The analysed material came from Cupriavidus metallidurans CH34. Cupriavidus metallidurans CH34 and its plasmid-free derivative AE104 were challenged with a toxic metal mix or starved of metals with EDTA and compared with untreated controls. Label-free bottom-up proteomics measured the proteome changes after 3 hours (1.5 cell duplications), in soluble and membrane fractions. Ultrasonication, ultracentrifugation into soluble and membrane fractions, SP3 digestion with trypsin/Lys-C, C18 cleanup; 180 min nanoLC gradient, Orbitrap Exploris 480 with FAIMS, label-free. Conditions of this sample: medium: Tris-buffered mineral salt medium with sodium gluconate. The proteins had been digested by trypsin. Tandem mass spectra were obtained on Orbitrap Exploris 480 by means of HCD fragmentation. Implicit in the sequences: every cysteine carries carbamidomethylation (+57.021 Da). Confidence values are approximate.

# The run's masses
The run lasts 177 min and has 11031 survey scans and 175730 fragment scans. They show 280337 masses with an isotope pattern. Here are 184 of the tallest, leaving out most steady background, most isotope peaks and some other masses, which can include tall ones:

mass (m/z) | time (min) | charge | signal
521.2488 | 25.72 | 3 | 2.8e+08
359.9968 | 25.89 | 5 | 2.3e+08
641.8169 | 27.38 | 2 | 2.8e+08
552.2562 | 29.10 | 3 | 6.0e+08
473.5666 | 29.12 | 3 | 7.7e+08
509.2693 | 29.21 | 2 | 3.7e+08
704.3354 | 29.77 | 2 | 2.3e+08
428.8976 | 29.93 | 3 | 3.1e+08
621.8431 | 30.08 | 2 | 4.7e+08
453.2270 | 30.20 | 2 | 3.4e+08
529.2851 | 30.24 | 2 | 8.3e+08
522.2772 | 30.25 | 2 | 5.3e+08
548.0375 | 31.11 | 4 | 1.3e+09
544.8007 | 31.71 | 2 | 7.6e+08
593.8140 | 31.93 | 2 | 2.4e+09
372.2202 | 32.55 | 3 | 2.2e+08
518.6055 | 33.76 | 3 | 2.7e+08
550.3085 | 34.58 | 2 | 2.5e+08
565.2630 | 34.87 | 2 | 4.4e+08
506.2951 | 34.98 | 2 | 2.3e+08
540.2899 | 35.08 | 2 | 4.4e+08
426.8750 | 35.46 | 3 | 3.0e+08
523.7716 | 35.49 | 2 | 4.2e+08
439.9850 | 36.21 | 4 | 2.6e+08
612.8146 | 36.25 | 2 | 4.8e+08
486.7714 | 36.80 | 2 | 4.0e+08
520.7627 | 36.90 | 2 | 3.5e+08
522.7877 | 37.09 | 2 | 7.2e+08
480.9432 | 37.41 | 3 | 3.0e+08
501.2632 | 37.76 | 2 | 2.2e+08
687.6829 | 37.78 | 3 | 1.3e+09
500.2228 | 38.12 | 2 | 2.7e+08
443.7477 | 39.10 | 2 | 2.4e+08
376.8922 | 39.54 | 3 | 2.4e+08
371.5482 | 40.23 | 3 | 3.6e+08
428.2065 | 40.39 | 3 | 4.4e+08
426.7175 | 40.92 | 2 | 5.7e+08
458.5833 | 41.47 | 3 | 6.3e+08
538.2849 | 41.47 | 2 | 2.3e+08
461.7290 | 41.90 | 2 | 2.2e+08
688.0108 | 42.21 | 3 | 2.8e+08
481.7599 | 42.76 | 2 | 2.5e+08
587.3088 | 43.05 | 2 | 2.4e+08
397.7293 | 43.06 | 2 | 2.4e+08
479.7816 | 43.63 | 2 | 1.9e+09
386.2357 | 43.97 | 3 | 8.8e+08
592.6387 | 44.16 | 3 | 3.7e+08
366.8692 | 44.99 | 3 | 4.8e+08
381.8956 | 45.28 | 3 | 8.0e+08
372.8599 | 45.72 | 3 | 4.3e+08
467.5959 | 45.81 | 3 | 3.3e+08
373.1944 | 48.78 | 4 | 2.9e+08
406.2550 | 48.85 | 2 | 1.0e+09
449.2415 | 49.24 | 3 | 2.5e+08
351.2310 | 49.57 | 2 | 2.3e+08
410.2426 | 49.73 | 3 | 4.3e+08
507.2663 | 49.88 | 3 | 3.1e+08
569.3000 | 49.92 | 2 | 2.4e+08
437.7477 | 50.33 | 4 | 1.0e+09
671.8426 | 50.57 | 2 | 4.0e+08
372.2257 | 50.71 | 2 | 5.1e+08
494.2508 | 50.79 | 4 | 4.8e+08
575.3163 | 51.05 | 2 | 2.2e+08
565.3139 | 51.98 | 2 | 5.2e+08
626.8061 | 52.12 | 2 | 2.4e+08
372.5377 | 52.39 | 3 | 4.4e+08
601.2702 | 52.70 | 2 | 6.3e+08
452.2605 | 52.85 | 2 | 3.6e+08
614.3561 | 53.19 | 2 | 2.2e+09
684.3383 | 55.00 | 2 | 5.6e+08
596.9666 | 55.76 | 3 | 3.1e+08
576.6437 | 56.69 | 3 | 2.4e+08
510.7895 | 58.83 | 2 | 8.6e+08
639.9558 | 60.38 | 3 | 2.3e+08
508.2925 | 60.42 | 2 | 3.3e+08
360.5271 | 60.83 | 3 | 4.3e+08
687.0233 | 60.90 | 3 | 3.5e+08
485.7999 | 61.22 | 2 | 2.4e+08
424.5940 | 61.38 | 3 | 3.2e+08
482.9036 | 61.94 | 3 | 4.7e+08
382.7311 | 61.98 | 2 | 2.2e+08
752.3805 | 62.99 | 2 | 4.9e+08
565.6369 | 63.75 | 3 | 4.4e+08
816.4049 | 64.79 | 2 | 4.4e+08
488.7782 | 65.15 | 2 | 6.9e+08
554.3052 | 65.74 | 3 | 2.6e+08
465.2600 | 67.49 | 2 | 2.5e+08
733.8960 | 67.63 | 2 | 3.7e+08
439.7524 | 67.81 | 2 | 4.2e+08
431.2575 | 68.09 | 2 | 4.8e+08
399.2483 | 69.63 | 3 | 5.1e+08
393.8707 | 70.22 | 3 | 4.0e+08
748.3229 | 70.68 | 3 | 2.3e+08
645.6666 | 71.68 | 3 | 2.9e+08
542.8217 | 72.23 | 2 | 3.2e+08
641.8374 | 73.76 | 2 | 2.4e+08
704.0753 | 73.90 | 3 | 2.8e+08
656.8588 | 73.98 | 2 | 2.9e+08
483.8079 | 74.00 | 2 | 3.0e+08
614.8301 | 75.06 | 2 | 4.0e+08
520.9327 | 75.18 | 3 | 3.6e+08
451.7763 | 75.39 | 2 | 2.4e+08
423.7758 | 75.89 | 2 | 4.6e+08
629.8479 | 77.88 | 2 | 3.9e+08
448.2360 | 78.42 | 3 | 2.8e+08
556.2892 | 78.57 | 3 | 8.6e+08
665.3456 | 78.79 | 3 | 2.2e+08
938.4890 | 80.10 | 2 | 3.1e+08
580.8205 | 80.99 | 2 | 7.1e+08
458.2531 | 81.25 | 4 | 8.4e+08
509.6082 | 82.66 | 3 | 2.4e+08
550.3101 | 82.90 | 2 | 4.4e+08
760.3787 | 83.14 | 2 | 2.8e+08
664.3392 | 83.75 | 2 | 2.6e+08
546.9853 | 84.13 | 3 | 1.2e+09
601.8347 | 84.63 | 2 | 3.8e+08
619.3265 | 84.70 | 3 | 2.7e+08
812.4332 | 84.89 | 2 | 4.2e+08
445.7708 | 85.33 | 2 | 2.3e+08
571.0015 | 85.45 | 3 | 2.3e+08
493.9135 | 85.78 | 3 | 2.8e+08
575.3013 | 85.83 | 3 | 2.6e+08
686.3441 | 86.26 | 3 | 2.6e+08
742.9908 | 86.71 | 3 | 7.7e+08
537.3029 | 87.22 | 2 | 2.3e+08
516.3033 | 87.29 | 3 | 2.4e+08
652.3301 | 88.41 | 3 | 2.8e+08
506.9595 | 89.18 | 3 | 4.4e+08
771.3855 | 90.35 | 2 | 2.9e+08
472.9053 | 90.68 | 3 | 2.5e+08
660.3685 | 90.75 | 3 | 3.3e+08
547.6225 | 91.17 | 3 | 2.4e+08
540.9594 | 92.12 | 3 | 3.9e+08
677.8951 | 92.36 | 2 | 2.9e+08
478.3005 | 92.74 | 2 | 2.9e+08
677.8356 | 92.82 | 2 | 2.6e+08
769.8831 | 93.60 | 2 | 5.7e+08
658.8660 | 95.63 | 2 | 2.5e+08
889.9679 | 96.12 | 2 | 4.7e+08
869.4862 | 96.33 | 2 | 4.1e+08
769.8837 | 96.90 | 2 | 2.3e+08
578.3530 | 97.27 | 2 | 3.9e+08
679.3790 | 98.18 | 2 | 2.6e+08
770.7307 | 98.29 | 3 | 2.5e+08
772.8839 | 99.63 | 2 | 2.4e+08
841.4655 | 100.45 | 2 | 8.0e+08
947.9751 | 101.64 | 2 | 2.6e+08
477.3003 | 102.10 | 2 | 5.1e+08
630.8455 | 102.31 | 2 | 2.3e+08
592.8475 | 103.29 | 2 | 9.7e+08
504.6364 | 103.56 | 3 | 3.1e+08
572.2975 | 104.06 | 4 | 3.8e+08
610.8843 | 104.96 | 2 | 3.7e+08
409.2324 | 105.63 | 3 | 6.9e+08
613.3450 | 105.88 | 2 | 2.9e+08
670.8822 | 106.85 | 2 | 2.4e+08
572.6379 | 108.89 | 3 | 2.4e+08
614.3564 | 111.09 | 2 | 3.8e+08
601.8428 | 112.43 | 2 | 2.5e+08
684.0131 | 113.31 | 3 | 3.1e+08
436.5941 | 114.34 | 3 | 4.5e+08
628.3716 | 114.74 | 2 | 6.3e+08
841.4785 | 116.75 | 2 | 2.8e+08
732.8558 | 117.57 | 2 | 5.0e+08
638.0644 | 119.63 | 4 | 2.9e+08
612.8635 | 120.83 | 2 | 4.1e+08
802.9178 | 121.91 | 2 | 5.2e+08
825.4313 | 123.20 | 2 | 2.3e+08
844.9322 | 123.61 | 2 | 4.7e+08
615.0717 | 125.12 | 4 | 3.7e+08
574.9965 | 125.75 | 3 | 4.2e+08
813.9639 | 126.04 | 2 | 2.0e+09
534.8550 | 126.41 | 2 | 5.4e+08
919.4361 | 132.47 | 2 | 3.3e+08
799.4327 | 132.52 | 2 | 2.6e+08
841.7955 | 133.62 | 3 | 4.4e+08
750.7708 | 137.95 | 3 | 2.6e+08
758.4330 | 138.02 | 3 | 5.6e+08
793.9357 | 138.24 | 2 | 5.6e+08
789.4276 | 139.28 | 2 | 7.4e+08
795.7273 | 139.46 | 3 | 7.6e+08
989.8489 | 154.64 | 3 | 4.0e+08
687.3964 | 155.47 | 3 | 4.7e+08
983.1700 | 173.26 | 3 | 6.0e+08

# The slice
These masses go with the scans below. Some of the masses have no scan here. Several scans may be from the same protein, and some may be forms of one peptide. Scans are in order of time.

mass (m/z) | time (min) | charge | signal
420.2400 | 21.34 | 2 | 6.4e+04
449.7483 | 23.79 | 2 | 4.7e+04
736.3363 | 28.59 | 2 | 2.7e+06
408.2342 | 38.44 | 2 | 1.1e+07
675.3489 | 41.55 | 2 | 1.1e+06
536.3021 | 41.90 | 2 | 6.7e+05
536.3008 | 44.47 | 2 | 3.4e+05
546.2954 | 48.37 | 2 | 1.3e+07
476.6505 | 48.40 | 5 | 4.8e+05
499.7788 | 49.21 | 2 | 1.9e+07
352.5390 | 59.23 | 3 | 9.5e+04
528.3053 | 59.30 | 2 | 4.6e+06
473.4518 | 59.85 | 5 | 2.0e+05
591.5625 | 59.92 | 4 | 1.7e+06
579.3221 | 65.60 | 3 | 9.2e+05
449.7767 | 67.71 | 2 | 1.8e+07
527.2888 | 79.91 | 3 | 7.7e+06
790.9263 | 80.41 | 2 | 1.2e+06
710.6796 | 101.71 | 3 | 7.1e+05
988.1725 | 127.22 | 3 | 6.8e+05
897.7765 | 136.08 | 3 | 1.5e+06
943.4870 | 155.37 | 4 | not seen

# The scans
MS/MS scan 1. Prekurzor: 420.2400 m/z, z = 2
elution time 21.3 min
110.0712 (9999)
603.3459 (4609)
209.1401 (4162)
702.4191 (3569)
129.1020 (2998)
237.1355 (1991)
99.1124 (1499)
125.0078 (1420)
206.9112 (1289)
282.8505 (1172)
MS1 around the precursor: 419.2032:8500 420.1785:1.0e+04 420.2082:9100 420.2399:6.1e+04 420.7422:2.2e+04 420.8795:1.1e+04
First choice: HVVESLR (65%)
Annotation: y5 at 603.3459, y6 at 702.4191, b2 at 237.1355, a2 at 209.1401, imm H at 110.0712

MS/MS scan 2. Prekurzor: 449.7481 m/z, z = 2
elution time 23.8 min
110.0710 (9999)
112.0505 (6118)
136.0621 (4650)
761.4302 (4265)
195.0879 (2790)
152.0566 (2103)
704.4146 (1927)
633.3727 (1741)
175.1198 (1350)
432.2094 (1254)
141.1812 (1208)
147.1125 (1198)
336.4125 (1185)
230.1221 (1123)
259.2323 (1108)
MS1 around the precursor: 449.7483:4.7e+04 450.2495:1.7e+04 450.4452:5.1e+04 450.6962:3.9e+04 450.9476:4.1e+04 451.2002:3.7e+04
First choice: HGAPVYVR (99%)
Annotation: y1 at 175.1198, y5 at 633.3727, y6 at 704.4146, y7 at 761.4302, b2 at 195.0879, imm H at 110.0710

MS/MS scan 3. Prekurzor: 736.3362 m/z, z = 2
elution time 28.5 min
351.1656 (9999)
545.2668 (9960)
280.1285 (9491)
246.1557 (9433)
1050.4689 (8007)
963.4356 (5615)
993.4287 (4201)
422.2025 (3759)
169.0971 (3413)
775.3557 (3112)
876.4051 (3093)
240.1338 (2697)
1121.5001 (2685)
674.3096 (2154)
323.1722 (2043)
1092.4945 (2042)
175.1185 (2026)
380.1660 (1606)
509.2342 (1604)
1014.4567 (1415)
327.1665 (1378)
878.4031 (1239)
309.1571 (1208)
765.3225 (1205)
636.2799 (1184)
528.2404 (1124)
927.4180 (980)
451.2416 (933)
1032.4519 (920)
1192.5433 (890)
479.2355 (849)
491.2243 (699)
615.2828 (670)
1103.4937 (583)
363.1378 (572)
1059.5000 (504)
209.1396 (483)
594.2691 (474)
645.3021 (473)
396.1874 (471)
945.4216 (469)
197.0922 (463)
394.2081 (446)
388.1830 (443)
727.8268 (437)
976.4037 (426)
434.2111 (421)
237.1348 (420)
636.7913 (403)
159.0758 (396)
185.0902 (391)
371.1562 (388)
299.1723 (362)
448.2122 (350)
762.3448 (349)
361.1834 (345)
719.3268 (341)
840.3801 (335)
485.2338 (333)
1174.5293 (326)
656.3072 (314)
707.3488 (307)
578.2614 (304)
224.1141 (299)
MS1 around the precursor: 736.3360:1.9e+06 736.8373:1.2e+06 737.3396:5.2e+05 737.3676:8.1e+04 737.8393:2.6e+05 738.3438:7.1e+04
First choice: [Gln->pyro-Glu]-QAPAASSTTEPSDAR (99%)
Annotation: y1 at 175.1185, y2 at 246.1557, y3 at 361.1834, y4 at 448.2122, y5 at 545.2668, y6 at 674.3096, y7 at 775.3557, y7^2 at 388.1830, y8 at 876.4051, y9 at 963.4356, y10 at 1050.4689, y11 at 1121.5001, y12 at 1192.5433, y13^2 at 645.3021, b3 at 280.1285, b4 at 351.1656, b5 at 422.2025, b6 at 509.2342, y5-NH3 at 528.2404, y9-H2O at 945.4216, y10-H2O at 1032.4519, y11-H2O at 1103.4937, y12-H2O at 1174.5293, y13-NH3^2 at 636.7913, b6-H2O at 491.2243, b7-H2O at 578.2614, a4 at 323.1722, a5 at 394.2081, parent-NH3^2 at 727.8268, AS internal at 159.0758, AP internal at 169.0971, PS internal at 185.0902, APA internal at 240.1338, PAAS internal at 327.1665, PSDA internal at 371.1562

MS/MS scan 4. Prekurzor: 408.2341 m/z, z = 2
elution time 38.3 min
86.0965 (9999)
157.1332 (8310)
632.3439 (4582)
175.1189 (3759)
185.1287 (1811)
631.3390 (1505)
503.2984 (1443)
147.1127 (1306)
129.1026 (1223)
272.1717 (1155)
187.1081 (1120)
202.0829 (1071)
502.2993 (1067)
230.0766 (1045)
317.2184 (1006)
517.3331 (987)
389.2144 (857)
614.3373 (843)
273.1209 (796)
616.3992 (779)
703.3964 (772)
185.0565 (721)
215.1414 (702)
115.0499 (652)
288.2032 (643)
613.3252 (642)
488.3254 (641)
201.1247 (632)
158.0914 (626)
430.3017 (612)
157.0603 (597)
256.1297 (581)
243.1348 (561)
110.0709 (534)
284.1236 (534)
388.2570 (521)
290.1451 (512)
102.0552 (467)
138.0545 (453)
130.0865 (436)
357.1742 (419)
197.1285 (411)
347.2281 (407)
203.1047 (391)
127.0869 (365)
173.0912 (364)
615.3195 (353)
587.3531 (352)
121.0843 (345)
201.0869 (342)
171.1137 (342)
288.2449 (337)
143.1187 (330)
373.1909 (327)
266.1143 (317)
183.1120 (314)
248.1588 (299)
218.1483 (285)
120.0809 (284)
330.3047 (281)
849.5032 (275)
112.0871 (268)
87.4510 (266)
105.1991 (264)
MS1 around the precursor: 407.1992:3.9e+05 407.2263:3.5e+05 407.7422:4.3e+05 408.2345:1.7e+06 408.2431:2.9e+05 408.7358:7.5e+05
First choice: AIEIVDR (98%)
Annotation: y1 at 175.1189, y2 at 290.1451, y3 at 389.2144, y4 at 502.2993, y5 at 631.3390, b2 at 185.1287, y1-NH3 at 158.0914, y2-NH3 at 273.1209, y5-H2O at 613.3252, a2 at 157.1332, IE internal at 243.1348, imm L/I at 86.0965, imm E at 102.0552, imm R-NH3 at 112.0871

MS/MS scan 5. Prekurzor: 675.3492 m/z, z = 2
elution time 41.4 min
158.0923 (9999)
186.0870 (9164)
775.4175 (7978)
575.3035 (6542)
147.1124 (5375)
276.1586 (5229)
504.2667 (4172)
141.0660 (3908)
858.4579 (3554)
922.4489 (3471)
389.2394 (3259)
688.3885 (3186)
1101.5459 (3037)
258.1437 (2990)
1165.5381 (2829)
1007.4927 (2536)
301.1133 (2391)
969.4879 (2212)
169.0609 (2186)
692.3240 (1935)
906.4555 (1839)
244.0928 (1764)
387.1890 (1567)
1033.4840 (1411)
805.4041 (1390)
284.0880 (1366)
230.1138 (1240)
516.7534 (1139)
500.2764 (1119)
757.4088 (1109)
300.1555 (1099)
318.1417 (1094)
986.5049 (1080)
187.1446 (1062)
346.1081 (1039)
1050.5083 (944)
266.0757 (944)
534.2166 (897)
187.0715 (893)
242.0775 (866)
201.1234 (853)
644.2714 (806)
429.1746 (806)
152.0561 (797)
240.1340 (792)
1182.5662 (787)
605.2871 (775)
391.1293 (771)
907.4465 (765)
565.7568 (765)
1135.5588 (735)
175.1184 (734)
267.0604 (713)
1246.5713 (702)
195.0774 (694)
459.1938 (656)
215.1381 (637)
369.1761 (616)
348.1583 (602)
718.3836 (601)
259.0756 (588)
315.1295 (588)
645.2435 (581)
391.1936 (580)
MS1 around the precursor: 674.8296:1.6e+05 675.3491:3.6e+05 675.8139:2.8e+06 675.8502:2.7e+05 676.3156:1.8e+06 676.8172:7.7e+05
First choice: ITQTTLSVDDTR (99%)
Annotation: y1 at 175.1184, y3 at 391.1936, y5 at 605.2871, y6 at 692.3240, y7 at 805.4041, y8 at 906.4555, y9 at 1007.4927, y10 at 1135.5588, b2 at 215.1381, y1-NH3 at 158.0923, a2 at 187.1446

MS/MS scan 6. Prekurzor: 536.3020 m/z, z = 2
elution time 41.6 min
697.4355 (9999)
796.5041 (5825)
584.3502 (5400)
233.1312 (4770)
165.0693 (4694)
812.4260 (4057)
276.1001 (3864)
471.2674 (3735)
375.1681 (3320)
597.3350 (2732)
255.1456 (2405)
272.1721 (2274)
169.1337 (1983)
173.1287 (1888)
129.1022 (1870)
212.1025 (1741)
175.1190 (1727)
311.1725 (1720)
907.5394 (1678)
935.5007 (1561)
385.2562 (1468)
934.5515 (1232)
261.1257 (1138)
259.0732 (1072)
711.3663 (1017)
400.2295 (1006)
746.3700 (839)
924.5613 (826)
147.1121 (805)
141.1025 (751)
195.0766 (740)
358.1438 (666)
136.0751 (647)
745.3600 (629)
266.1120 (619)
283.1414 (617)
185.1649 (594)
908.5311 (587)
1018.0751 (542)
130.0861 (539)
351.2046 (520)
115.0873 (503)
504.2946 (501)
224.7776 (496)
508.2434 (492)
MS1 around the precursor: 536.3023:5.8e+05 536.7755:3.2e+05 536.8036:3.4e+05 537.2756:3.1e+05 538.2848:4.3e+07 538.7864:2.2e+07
First choice: M[Oxidation]QVILAQPR (99%)
Annotation: y1 at 175.1190, y2 at 272.1721, y3 at 400.2295, y4 at 471.2674, y5 at 584.3502, y6 at 697.4355, y7 at 796.5041, y8 at 924.5613, b2 at 276.1001, b3 at 375.1681, y2-NH3 at 255.1456, y8-NH3 at 907.5394, b2-CH4SO at 212.1025, b2-NH3 at 259.0732, b3-CH4SO at 311.1725, b3-NH3 at 358.1438

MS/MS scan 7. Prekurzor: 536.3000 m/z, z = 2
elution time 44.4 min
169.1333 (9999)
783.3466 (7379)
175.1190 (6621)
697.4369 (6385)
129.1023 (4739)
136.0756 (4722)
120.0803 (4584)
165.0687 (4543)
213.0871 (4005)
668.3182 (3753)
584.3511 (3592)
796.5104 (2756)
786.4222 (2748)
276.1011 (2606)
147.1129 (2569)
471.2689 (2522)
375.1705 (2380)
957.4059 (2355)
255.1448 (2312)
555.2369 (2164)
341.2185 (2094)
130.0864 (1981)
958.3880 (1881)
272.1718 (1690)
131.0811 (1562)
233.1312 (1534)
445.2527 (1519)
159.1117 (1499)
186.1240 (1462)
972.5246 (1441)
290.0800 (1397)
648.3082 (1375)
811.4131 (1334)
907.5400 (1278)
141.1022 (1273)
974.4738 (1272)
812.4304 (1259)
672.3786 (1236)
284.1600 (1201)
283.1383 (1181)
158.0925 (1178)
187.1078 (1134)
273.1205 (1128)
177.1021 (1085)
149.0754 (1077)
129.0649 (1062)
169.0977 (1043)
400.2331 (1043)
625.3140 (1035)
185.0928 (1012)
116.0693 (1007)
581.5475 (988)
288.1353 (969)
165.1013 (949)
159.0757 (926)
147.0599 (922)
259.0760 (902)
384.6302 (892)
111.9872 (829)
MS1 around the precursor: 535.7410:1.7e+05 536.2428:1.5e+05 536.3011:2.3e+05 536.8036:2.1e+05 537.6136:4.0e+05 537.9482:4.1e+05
The same precursor as scan 6, but 3 min later. The peaks in common include that scan's b3, y1, y2, y3, y4, y5, y6 and y7.
First choice: M[Oxidation]QVILAQPR (99%)
Annotation: y1 at 175.1190, y2 at 272.1718, y3 at 400.2331, y4 at 471.2689, y5 at 584.3511, y6 at 697.4369, y7 at 796.5104, b2 at 276.1011, b3 at 375.1705, b6 at 672.3786, y1-NH3 at 158.0925, y2-NH3 at 255.1448, y8-NH3 at 907.5400, b2-NH3 at 259.0760, QVI internal at 341.2185

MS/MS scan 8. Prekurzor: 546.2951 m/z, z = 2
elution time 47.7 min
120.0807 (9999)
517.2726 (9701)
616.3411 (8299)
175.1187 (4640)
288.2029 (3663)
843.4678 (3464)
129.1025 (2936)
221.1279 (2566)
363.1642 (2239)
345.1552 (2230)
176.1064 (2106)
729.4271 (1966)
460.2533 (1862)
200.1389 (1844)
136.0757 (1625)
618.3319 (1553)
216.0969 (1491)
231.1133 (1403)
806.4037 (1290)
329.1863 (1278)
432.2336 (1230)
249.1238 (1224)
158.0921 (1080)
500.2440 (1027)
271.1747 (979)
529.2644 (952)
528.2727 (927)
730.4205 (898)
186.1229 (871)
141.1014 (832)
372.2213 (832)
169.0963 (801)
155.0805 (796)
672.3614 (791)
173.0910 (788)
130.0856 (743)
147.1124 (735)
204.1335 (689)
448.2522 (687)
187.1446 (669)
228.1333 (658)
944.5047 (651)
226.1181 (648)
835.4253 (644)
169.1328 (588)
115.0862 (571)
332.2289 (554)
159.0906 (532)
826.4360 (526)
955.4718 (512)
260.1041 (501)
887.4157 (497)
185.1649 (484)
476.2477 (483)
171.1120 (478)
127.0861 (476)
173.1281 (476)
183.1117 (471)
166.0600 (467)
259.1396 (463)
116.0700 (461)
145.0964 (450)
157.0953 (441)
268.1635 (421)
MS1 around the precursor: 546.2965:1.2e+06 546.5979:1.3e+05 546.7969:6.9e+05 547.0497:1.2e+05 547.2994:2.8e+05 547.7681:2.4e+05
First choice: FTNLVGPSTR (99%)
Annotation: y1 at 175.1187, y4 at 460.2533, y5 at 517.2726, y5^2 at 259.1396, y6 at 616.3411, y7 at 729.4271, y8 at 843.4678, y9 at 944.5047, b2 at 249.1238, b3 at 363.1642, b4 at 476.2477, y1-NH3 at 158.0921, y5-NH3 at 500.2440, y8-NH3 at 826.4360, b2-H2O at 231.1133, b3-H2O at 345.1552, a2 at 221.1279, a4 at 448.2522, GP-CO internal at 127.0861, VG-CO internal at 129.1025, GP internal at 155.0805, VG internal at 157.0953, NL-CO internal at 200.1389, TN internal at 216.0969, NL internal at 228.1333, imm F at 120.0807

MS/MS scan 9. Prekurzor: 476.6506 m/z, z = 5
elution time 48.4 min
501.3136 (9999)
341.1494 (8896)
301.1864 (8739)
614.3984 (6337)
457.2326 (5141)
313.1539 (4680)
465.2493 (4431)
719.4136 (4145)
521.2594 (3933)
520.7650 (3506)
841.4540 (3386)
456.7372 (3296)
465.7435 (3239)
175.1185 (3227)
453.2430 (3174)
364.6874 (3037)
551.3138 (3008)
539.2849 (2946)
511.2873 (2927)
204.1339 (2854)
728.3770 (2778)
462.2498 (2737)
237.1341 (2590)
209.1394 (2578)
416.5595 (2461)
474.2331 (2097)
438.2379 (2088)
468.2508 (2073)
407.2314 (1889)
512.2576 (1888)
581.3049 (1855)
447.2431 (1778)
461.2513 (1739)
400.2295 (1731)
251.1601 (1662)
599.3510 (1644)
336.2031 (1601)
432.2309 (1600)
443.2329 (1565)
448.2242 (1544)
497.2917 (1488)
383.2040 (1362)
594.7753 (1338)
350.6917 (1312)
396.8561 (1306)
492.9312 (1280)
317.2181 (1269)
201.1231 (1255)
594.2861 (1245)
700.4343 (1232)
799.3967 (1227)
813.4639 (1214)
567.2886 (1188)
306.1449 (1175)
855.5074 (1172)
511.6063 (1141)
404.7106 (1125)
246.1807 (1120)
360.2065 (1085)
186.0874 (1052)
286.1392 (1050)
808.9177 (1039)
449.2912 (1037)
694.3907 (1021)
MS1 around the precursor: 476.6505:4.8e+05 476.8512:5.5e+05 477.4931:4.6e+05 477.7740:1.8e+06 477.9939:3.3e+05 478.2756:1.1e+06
First choice: HVVLIGHAGHPEVEGTM[Oxidation]GQIPGK (90%)
Annotation: y2 at 204.1339, y3 at 301.1864, y6 at 599.3510, b2 at 237.1341, b3 at 336.2031, b4 at 449.2912, b10^2 at 511.2873, b12^3 at 416.5595, b15^3 at 511.6063, a2 at 209.1394

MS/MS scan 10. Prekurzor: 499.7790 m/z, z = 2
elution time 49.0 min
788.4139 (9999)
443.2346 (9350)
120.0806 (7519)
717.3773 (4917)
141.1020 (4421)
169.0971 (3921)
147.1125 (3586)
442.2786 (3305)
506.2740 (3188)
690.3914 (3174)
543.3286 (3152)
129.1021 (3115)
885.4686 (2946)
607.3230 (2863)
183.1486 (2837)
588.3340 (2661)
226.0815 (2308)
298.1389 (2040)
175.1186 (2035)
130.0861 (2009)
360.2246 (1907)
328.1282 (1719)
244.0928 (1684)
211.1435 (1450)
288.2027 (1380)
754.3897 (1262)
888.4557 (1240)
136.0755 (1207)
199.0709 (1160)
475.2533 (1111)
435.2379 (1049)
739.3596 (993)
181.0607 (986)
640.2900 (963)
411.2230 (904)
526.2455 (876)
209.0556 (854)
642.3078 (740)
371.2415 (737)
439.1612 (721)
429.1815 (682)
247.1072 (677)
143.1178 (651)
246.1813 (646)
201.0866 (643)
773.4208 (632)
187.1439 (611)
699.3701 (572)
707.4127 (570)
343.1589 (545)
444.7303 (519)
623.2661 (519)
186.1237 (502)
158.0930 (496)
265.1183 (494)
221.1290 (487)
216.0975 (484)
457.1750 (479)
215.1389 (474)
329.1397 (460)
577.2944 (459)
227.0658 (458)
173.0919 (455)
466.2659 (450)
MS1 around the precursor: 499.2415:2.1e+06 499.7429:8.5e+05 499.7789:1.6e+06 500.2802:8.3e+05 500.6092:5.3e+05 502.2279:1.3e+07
First choice: LPAELDNVK (99%)
Annotation: y1 at 147.1125, y2 at 246.1813, y3 at 360.2246, y4 at 475.2533, y5 at 588.3340, y6 at 717.3773, y7 at 788.4139, y8 at 885.4686, y8^2 at 443.2346, b2 at 211.1435, b4 at 411.2230, y1-H2O at 129.1021, y1-NH3 at 130.0861, y6-H2O at 699.3701, a2 at 183.1486, PAE internal at 298.1389, LDN internal at 343.1589, PAELDN internal at 640.2900
Further peaks fit a co-eluting peptide: ENFTAM[Oxidation]LR (2+, m/z 499.24): y1 at 175.1186, b2 at 244.0928, y2 at 288.2027, y3 at 435.2379, y4 at 506.2740, y5 at 607.3230, y6 at 754.3897

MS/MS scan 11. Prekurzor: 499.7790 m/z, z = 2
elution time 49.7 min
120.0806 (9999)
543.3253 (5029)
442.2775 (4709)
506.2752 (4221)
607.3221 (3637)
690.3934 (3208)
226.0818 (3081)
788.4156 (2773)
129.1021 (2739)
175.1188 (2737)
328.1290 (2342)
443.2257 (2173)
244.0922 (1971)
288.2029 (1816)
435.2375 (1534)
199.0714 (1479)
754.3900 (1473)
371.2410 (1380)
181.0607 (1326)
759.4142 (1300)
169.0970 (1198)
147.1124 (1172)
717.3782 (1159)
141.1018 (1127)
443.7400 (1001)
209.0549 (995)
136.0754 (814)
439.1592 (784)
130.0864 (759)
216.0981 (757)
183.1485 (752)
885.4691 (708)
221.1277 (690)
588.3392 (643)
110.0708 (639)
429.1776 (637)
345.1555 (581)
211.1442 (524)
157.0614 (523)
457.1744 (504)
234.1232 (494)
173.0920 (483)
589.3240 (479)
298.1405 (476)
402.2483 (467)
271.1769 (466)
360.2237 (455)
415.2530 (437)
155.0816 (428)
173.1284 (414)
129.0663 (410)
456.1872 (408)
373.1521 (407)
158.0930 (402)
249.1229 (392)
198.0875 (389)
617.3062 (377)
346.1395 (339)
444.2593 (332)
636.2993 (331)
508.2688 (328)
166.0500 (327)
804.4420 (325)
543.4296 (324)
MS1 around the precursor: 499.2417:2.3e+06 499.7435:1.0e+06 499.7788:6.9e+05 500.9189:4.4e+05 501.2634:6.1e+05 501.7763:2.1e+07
The same precursor as scan 10. Shared peaks include scan 10's b2, y1, y3, y5, y6, y7 and y8.
First choice: LPAELDNVK (90%)
Annotation: y1 at 147.1124, y3 at 360.2237, y5 at 588.3392, y6 at 717.3782, y7 at 788.4156, y8 at 885.4691, b2 at 211.1442, y1-H2O at 129.1021, y1-NH3 at 130.0864, a2 at 183.1485
Further peaks fit a co-eluting peptide: ENFTAM[Oxidation]LR (2+, m/z 499.24): y1 at 175.1188, b2 at 244.0922, y2 at 288.2029, y3 at 435.2375, y4 at 506.2752, y5 at 607.3221, y6 at 754.3900

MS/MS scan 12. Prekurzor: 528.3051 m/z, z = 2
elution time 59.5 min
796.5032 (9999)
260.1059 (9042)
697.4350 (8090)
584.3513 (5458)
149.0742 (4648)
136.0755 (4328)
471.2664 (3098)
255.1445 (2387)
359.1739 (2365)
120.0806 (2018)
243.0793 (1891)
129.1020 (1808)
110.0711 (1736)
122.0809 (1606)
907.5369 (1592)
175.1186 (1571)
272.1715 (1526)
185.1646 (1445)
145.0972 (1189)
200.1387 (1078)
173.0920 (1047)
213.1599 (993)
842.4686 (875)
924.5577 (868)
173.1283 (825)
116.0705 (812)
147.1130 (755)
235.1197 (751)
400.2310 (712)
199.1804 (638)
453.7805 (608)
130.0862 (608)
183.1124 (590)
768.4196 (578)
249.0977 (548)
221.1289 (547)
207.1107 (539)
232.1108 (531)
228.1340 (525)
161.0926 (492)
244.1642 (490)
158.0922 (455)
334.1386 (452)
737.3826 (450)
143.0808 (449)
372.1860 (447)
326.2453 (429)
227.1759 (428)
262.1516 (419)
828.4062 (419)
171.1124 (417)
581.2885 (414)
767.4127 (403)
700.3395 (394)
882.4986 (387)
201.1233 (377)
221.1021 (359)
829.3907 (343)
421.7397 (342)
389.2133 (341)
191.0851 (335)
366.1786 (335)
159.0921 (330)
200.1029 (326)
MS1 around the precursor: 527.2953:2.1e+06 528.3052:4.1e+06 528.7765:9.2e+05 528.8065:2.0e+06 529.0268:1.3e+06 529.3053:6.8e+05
Compared with scan 7, the neutral mass is about 15.99 Da lighter. Recurring here: scan 7's y1, y2, y3, y4, y5, y6 and y7. Moved by the same mass: scan 7's b2 to 260.1059, b3 to 359.1739.
First choice: MQVILAQPR (99%)
Annotation: y1 at 175.1186, y2 at 272.1715, y3 at 400.2310, y4 at 471.2664, y5 at 584.3513, y6 at 697.4350, y7 at 796.5032, y8 at 924.5577, b2 at 260.1059, b3 at 359.1739, y1-NH3 at 158.0922, y2-NH3 at 255.1445, y8-NH3 at 907.5369, b2-NH3 at 243.0793, b7-NH3 at 767.4127, a2 at 232.1108, VI-CO internal at 185.1646, IL-CO internal at 199.1804, AQ internal at 200.1029, QV-CO internal at 200.1387, VI internal at 213.1599, IL internal at 227.1759, QV internal at 228.1340, VIL internal at 326.2453

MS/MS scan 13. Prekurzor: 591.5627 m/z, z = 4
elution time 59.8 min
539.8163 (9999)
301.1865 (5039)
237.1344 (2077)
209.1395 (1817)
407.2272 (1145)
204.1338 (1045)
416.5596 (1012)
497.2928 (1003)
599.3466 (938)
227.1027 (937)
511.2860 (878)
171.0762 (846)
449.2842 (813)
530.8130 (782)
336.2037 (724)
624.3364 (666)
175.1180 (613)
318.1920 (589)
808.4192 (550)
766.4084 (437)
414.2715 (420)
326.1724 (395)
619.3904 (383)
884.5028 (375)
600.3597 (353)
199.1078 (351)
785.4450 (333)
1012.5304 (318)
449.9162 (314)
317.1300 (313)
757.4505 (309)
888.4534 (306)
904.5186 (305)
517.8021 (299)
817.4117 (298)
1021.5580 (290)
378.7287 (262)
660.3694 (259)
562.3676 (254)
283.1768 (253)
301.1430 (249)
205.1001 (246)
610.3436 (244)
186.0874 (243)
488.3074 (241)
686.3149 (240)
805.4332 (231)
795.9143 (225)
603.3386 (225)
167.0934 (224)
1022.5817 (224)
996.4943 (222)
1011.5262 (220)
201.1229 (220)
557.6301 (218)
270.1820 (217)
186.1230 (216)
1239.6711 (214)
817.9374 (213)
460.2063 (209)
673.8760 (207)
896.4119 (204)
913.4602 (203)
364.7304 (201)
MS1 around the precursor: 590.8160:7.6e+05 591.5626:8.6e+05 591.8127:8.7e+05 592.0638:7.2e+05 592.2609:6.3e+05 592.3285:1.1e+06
Relative to scan 9, this peptide measures about 15.99 Da lighter. Shared peaks include that scan's b2, b3, b4, b10^2, b12^3, y2, y3 and y6.
First choice: HVVLIGHAGHPEVEGTMGQIPGK (99%)
Annotation: y2 at 204.1338, y3 at 301.1865, y4 at 414.2715, y6 at 599.3466, y9 at 888.4534, b2 at 237.1344, b3 at 336.2037, b4 at 449.2842, b5 at 562.3676, b6 at 619.3904, b7^2 at 378.7287, b9 at 884.5028, b10 at 1021.5580, b10^2 at 511.2860, b12^2 at 624.3364, b12^3 at 416.5596, b13^2 at 673.8760, b16^2 at 817.4117, y2-H2O at 186.1230, y3-H2O at 283.1768, b3-H2O at 318.1920, b16-H2O^2 at 808.4192, a2 at 209.1395, GQ internal at 186.0874, PE-CO internal at 199.1078, PE internal at 227.1027, PEV internal at 326.1724

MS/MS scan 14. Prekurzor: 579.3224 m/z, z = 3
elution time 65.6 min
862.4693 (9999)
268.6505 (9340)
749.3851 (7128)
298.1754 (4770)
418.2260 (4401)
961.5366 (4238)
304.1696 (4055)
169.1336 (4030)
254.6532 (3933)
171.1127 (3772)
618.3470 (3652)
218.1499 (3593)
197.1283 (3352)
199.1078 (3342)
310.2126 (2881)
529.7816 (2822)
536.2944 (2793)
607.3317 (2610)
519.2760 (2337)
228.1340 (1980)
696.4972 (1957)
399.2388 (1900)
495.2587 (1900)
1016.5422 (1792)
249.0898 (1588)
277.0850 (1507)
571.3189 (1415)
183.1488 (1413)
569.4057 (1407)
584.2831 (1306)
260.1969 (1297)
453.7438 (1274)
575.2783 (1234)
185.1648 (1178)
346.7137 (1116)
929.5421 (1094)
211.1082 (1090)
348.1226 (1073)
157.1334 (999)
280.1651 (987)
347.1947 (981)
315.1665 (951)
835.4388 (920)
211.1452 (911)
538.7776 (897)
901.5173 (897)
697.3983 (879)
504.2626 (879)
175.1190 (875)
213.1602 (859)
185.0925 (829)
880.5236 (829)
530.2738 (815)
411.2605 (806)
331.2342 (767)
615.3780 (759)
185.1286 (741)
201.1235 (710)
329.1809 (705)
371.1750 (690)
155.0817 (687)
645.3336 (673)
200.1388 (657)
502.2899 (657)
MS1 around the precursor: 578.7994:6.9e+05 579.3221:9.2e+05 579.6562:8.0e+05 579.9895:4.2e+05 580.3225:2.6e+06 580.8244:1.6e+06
First choice: RELHAIDATCPLVIK (99%)
Annotation: y2 at 260.1969, y5 at 569.4057, y8 at 901.5173, y9 at 1016.5422, b3 at 399.2388, b4 at 536.2944, b4^2 at 268.6505, b5 at 607.3317, b5^2 at 304.1696, b7 at 835.4388, b7^2 at 418.2260, b8^2 at 453.7438, b9^2 at 504.2626, b10^2 at 584.2831, b9-H2O^2 at 495.2587, b10-H2O^2 at 575.2783, PLV internal at 310.2126, CPL internal at 371.1750
Further peaks fit a co-eluting peptide: TPVLMVTAEAK (2+, m/z 580.32): b2 at 199.1078, y2 at 218.1499, b3 at 298.1754, y3 at 347.1947, b4 at 411.2605, y5 at 519.2760, y6 at 618.3470, y7 at 749.3851, y8 at 862.4693, y9 at 961.5366

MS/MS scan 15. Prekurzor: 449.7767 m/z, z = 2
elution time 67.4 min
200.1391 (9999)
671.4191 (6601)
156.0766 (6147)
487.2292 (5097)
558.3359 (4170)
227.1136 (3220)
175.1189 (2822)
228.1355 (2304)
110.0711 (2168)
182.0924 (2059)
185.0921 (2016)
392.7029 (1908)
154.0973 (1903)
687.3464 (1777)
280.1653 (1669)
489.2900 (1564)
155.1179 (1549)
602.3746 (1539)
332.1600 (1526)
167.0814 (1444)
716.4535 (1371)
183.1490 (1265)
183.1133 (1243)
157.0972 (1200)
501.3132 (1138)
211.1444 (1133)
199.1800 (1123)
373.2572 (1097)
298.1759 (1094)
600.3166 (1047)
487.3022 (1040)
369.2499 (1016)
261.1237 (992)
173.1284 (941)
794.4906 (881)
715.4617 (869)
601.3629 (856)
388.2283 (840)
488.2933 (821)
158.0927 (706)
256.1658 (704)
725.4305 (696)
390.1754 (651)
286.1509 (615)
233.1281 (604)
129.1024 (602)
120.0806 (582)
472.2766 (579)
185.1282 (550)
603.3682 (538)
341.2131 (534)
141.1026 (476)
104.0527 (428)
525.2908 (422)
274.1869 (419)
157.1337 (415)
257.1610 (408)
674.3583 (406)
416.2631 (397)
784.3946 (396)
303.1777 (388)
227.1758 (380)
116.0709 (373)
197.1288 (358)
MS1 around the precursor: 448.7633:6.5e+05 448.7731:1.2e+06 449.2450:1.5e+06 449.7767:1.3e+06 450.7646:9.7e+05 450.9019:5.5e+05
First choice: NIIAALGAR (99%)
Annotation: y1 at 175.1189, y3 at 303.1777, y4 at 416.2631, y5 at 487.3022, y6 at 558.3359, y7 at 671.4191, b2 at 228.1355, b3 at 341.2131, y1-NH3 at 158.0927, y3-NH3 at 286.1509, a2 at 200.1391, IAA internal at 256.1658, IIAA internal at 369.2499

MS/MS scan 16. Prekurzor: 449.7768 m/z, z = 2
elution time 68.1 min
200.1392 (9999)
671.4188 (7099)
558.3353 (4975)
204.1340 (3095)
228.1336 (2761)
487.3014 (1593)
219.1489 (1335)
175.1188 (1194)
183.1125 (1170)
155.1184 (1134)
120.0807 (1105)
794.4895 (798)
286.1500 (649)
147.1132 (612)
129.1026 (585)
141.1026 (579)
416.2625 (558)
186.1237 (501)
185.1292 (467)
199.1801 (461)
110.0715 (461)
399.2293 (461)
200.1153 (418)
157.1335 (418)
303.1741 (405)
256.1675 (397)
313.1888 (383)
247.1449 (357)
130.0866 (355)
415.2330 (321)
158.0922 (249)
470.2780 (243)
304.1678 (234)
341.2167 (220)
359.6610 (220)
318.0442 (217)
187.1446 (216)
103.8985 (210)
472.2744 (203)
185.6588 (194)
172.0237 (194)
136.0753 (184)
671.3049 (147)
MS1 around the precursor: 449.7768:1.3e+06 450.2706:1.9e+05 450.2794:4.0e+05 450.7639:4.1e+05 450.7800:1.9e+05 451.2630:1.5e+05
The same precursor as scan 15. Shared peaks include that scan's b2, b3, y1, y3, y4, y5, y6 and y7.
First choice: NIIAALGAR (99%)
Annotation: y1 at 175.1188, y3 at 303.1741, y4 at 416.2625, y5 at 487.3014, y6 at 558.3353, y7 at 671.4188, b2 at 228.1336, b3 at 341.2167, y1-NH3 at 158.0922, y3-NH3 at 286.1500, y4-NH3 at 399.2293, y5-NH3 at 470.2780, a2 at 200.1392, IA-CO internal at 157.1335, IA internal at 185.1292, IAA internal at 256.1675, AALG internal at 313.1888

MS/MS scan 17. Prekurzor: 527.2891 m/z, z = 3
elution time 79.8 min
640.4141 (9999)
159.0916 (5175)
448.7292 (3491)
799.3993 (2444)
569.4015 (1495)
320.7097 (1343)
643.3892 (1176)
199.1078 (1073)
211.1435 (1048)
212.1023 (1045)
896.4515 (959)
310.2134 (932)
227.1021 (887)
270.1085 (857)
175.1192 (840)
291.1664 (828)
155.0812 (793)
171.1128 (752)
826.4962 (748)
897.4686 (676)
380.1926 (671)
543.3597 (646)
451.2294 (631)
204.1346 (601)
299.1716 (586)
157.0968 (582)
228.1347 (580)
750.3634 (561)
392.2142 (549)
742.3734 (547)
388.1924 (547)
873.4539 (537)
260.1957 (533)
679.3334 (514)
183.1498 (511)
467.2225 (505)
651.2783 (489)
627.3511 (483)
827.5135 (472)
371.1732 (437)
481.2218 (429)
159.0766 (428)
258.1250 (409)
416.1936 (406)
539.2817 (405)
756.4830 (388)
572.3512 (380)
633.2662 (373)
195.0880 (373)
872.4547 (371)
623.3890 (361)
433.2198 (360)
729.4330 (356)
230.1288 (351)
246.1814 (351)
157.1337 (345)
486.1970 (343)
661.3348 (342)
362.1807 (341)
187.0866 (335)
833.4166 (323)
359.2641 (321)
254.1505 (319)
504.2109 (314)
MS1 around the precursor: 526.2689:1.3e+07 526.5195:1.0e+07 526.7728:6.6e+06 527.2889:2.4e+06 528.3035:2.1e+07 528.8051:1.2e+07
Compared with scan 14, the neutral mass is about 156.10 Da lighter. Shared peaks include that scan's y2 and y5. Moved by the same mass: that scan's b4 to 380.1926 (b3 here), b5 to 451.2294 (b4 here), b7 to 679.3334 (b6 here).
First choice: ELHAIDATCPLVIK (90%)
Annotation: y2 at 260.1957, y3 at 359.2641, y5 at 569.4015, y6 at 729.4330, b3 at 380.1926, b4 at 451.2294, b6 at 679.3334, b3-H2O at 362.1807, b4-H2O at 433.2198, b6-H2O at 661.3348, b8-H2O at 833.4166
Further peaks fit a co-eluting peptide: GVPGDFSFVK (2+, m/z 526.77): b2 at 157.0968, y2 at 246.1814, b3 at 254.1505, y5 at 627.3511, y6 at 742.3734, y7 at 799.3993, y8 at 896.4515

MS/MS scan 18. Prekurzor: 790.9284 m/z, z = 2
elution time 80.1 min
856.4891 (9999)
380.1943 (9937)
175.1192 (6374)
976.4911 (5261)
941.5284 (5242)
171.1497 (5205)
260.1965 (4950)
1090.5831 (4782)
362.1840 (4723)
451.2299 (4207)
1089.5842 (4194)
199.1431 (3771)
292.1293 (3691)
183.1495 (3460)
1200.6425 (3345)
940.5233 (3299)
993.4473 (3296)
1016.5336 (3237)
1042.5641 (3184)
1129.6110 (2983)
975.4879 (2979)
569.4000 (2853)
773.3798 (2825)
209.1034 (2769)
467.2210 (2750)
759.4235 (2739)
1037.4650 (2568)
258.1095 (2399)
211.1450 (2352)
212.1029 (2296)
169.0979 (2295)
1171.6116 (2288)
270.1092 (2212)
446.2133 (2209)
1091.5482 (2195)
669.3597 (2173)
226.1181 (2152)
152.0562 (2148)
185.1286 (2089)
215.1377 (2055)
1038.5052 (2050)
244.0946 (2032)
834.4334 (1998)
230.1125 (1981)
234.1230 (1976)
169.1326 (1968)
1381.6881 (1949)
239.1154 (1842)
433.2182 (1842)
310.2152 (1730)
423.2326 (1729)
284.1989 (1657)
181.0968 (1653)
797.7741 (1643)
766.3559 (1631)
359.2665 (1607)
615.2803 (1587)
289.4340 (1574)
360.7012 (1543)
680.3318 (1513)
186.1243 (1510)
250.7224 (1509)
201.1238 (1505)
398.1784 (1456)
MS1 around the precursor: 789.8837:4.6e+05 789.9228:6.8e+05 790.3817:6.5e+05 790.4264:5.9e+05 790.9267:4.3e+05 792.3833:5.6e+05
First choice: ELHAIDATCPLVIK picked at isotope +1 (99%)
Annotation: y2 at 260.1965, y3 at 359.2665, y5 at 569.4000, y9 at 1016.5336, y10 at 1129.6110, y11 at 1200.6425, y12^2 at 669.3597, b3 at 380.1943, b4 at 451.2299, b3-H2O at 362.1840, b4-H2O at 433.2182, b9-H2O at 993.4473, a2 at 215.1377, a4 at 423.2326

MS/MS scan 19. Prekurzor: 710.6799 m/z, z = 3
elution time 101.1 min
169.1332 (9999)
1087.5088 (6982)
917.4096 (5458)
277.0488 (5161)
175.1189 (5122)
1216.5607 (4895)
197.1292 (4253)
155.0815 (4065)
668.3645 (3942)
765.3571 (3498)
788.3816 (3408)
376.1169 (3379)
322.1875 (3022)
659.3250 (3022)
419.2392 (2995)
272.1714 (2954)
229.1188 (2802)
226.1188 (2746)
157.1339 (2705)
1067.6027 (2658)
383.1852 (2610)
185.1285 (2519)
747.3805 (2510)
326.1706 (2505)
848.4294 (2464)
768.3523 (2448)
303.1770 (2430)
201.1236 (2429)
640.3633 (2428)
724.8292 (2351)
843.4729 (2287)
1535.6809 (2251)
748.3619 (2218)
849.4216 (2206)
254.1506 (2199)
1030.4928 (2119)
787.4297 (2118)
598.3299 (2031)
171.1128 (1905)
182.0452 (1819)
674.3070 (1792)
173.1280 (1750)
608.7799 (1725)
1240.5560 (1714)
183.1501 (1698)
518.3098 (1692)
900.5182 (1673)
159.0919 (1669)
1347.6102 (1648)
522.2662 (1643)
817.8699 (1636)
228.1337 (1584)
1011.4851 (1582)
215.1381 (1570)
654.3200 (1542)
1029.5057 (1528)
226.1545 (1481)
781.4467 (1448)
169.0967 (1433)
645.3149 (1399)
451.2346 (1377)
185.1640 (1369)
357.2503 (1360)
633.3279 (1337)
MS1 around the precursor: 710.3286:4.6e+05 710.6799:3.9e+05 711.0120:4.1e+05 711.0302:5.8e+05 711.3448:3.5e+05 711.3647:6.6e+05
First choice: LGPVEVSTMEGIEEHAEFR (99%)
Annotation: y1 at 175.1189, y2 at 322.1875, y3 at 451.2346, y3^2 at 226.1188, y4 at 522.2662, y5 at 659.3250, y7 at 917.4096, y8 at 1030.4928, y9 at 1087.5088, y10 at 1216.5607, y10^2 at 608.7799, y11 at 1347.6102, y11^2 at 674.3070, y12^2 at 724.8292, y13 at 1535.6809, y13^2 at 768.3523, y14^2 at 817.8699, b2 at 171.1128, GPV internal at 254.1506, PVE internal at 326.1706

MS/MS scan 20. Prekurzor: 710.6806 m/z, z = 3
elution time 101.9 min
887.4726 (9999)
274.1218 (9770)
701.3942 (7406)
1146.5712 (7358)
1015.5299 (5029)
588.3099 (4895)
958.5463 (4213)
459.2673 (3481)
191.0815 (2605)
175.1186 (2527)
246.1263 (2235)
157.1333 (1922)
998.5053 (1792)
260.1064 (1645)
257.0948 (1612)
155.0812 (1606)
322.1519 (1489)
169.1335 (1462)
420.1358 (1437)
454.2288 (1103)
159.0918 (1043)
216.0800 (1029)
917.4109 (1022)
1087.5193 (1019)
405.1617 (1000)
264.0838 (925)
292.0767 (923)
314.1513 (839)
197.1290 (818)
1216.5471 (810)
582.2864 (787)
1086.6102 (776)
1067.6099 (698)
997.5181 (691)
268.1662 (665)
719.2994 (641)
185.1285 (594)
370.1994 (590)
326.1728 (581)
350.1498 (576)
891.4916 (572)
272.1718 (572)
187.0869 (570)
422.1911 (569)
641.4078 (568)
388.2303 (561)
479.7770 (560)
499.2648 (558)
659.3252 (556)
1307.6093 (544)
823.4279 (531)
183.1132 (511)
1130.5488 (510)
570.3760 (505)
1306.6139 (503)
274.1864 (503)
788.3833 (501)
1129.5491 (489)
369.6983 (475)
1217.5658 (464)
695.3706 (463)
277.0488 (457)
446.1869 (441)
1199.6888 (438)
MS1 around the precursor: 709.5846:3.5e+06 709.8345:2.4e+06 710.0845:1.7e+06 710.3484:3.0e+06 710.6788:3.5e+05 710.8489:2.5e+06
The same precursor as scan 19. Shared peaks include scan 19's y1, y5, y7, y9 and y10.
First choice: LGPVEVSTMEGIEEHAEFR (90%)
Annotation: y1 at 175.1186, y5 at 659.3252, y7 at 917.4109, y9 at 1087.5193, y10 at 1216.5471, b3 at 268.1662
Further peaks fit a co-eluting peptide: YWPGLADGALQPGYAGIRPK (3+, m/z 710.71): b2 at 350.1498, y5 at 570.3760, y6 at 641.4078, y9 at 958.5463, y10 at 1086.6102, y11 at 1199.6888

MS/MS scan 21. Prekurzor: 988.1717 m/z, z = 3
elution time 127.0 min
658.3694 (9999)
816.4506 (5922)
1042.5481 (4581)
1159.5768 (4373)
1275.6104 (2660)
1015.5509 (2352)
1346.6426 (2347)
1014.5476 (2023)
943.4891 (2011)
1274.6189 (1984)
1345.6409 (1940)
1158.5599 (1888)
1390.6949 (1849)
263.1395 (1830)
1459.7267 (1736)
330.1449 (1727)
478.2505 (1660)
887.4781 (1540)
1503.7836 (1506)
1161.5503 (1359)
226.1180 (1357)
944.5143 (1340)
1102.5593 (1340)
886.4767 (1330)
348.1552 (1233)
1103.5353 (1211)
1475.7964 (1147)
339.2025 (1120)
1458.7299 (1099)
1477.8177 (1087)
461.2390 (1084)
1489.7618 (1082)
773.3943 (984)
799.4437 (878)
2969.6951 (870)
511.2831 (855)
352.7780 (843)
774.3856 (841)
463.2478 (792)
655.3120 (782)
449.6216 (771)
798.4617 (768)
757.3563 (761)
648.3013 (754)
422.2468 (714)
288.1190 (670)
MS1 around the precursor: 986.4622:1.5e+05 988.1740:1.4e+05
First choice: LREIGTESGVPSYLIADGSELDPTWVR picked at isotope +2 (90%)
Annotation: y5 at 658.3694, y6 at 773.3943, y9 at 1102.5593, y10 at 1159.5768, y11 at 1274.6189, y12 at 1345.6409, y13 at 1458.7299, b7 at 799.4437, b8 at 886.4767, b9 at 943.4891, b10 at 1042.5481, b9-H2O^2 at 463.2478, GTE internal at 288.1190, PSY-H2O internal at 330.1449, PSY internal at 348.1552, PSYL internal at 461.2390, b8 M+1 at 887.4781, y12 M+1 at 1346.6426, y13 M+1 at 1459.7267

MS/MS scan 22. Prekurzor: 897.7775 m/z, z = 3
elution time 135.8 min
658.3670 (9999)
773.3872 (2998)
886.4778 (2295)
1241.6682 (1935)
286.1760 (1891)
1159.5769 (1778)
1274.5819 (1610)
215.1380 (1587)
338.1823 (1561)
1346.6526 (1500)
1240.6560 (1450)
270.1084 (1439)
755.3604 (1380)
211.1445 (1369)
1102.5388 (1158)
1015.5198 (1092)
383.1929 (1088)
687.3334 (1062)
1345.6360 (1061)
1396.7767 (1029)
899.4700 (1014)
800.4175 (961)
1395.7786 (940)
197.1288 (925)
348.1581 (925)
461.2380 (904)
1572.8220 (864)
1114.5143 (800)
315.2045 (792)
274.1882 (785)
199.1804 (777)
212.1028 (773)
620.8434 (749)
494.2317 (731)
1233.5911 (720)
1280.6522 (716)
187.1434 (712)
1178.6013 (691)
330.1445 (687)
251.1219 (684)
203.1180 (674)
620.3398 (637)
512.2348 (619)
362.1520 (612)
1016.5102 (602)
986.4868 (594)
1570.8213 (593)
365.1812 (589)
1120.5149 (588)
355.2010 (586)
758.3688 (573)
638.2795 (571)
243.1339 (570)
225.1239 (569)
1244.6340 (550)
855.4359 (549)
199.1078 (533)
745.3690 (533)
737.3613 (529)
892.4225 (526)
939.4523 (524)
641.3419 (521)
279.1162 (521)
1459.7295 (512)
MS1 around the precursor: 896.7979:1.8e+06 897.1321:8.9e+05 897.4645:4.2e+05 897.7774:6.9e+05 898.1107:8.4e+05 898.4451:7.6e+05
First choice: EIGTESGVPSYLIADGSELDPTWVR (99%)
Annotation: y2 at 274.1882, y5 at 658.3670, y6 at 773.3872, y7 at 886.4778, y8 at 1015.5198, y9 at 1102.5388, y10 at 1159.5769, y12 at 1345.6360, b2 at 243.1339, b11 at 1120.5149, b12 at 1233.5911, y5-NH3 at 641.3419, b2-H2O at 225.1239, b4-H2O at 383.1929, b5-H2O at 512.2348, b8-H2O at 755.3604, b10-H2O at 939.4523, a2 at 215.1380, VP internal at 197.1288, PT internal at 199.1078, PSY-H2O internal at 330.1445, PSY internal at 348.1581, PSYL internal at 461.2380

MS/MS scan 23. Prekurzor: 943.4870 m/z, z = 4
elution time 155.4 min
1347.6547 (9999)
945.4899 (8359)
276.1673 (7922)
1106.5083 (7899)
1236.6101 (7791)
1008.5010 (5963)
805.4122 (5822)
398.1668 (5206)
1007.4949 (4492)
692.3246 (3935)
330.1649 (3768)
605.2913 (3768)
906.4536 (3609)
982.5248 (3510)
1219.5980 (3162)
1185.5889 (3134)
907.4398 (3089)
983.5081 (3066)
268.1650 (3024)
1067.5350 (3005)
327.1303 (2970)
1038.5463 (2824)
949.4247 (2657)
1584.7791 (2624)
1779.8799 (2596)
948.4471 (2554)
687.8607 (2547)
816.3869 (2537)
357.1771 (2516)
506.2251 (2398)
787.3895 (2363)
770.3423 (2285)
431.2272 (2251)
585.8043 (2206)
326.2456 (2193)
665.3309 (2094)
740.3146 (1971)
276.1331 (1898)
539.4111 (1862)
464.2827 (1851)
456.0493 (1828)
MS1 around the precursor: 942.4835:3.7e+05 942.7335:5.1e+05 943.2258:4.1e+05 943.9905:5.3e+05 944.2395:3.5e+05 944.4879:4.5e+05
Compared with scan 5, this peptide measures about 2421.24 Da heavier. The peaks in common include scan 5's y5, y6, y7, y8 and y9.
First choice: VILVQNEADVATLDLPNDAPVAYITQTTLSVDDTR (90%)
Annotation: y2 at 276.1673, y4 at 506.2251, y5 at 605.2913, y6 at 692.3246, y7 at 805.4122, y8 at 906.4536, y9 at 1007.4949, y11 at 1236.6101, y18^2 at 983.5081, b3 at 326.2456, b9 at 982.5248, y7-H2O at 787.3895, y11-NH3 at 1219.5980, APV internal at 268.1650, PND internal at 327.1303, TLD internal at 330.1649, ADVA internal at 357.1771, PNDA internal at 398.1668, PVAY internal at 431.2272

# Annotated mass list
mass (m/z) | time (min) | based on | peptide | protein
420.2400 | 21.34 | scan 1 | HVVESLR (uncertain) | ispH, if the peptide is right
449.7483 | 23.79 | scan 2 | HGAPVYVR | ispH
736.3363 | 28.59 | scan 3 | [Gln->pyro-Glu]-QAPAASSTTEPSDAR | ispH
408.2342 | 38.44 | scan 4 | AIEIVDR | ispH
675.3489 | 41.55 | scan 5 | ITQTTLSVDDTR | ispH
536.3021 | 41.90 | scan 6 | M[Oxidation]QVILAQPR | ispH
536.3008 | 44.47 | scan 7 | M[Oxidation]QVILAQPR | ispH
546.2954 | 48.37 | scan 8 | FTNLVGPSTR | ispH
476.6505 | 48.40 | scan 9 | HVVLIGHAGHPEVEGTM[Oxidation]GQIPGK | ispH
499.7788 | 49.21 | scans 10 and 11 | LPAELDNVK | ispH
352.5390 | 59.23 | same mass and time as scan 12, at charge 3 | MQVILAQPR | ispH
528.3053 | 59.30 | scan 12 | MQVILAQPR | ispH
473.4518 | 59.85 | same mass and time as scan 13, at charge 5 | HVVLIGHAGHPEVEGTMGQIPGK | ispH
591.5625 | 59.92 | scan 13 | HVVLIGHAGHPEVEGTMGQIPGK | ispH
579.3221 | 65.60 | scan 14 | RELHAIDATCPLVIK | ispH
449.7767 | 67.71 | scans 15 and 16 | NIIAALGAR | ispH
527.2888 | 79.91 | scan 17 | ELHAIDATCPLVIK | ispH
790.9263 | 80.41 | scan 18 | ELHAIDATCPLVIK picked at isotope +1 | ispH
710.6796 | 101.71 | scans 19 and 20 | LGPVEVSTMEGIEEHAEFR | ispH
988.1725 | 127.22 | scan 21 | LREIGTESGVPSYLIADGSELDPTWVR picked at isotope +2 | ispH
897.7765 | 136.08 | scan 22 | EIGTESGVPSYLIADGSELDPTWVR | ispH
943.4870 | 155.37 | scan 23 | VILVQNEADVATLDLPNDAPVAYITQTTLSVDDTR | ispH

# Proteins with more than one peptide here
- Scans 2, 3, 4, 5, 6, 7, 8, 9, 10, 11, 12, 13, 14, 15, 16, 17, 18, 19, 20, 21, 22 and 23: 15 peptides of 4-hydroxy-3-methylbut-2-enyl diphosphate reductase (ispH, Q1LFP0). These scans cover residues 1-9, 18-24, 29-36, 87-101, 115-191, 228-254 and 282-324 of its 332 residues. Scan 1 may belong here too.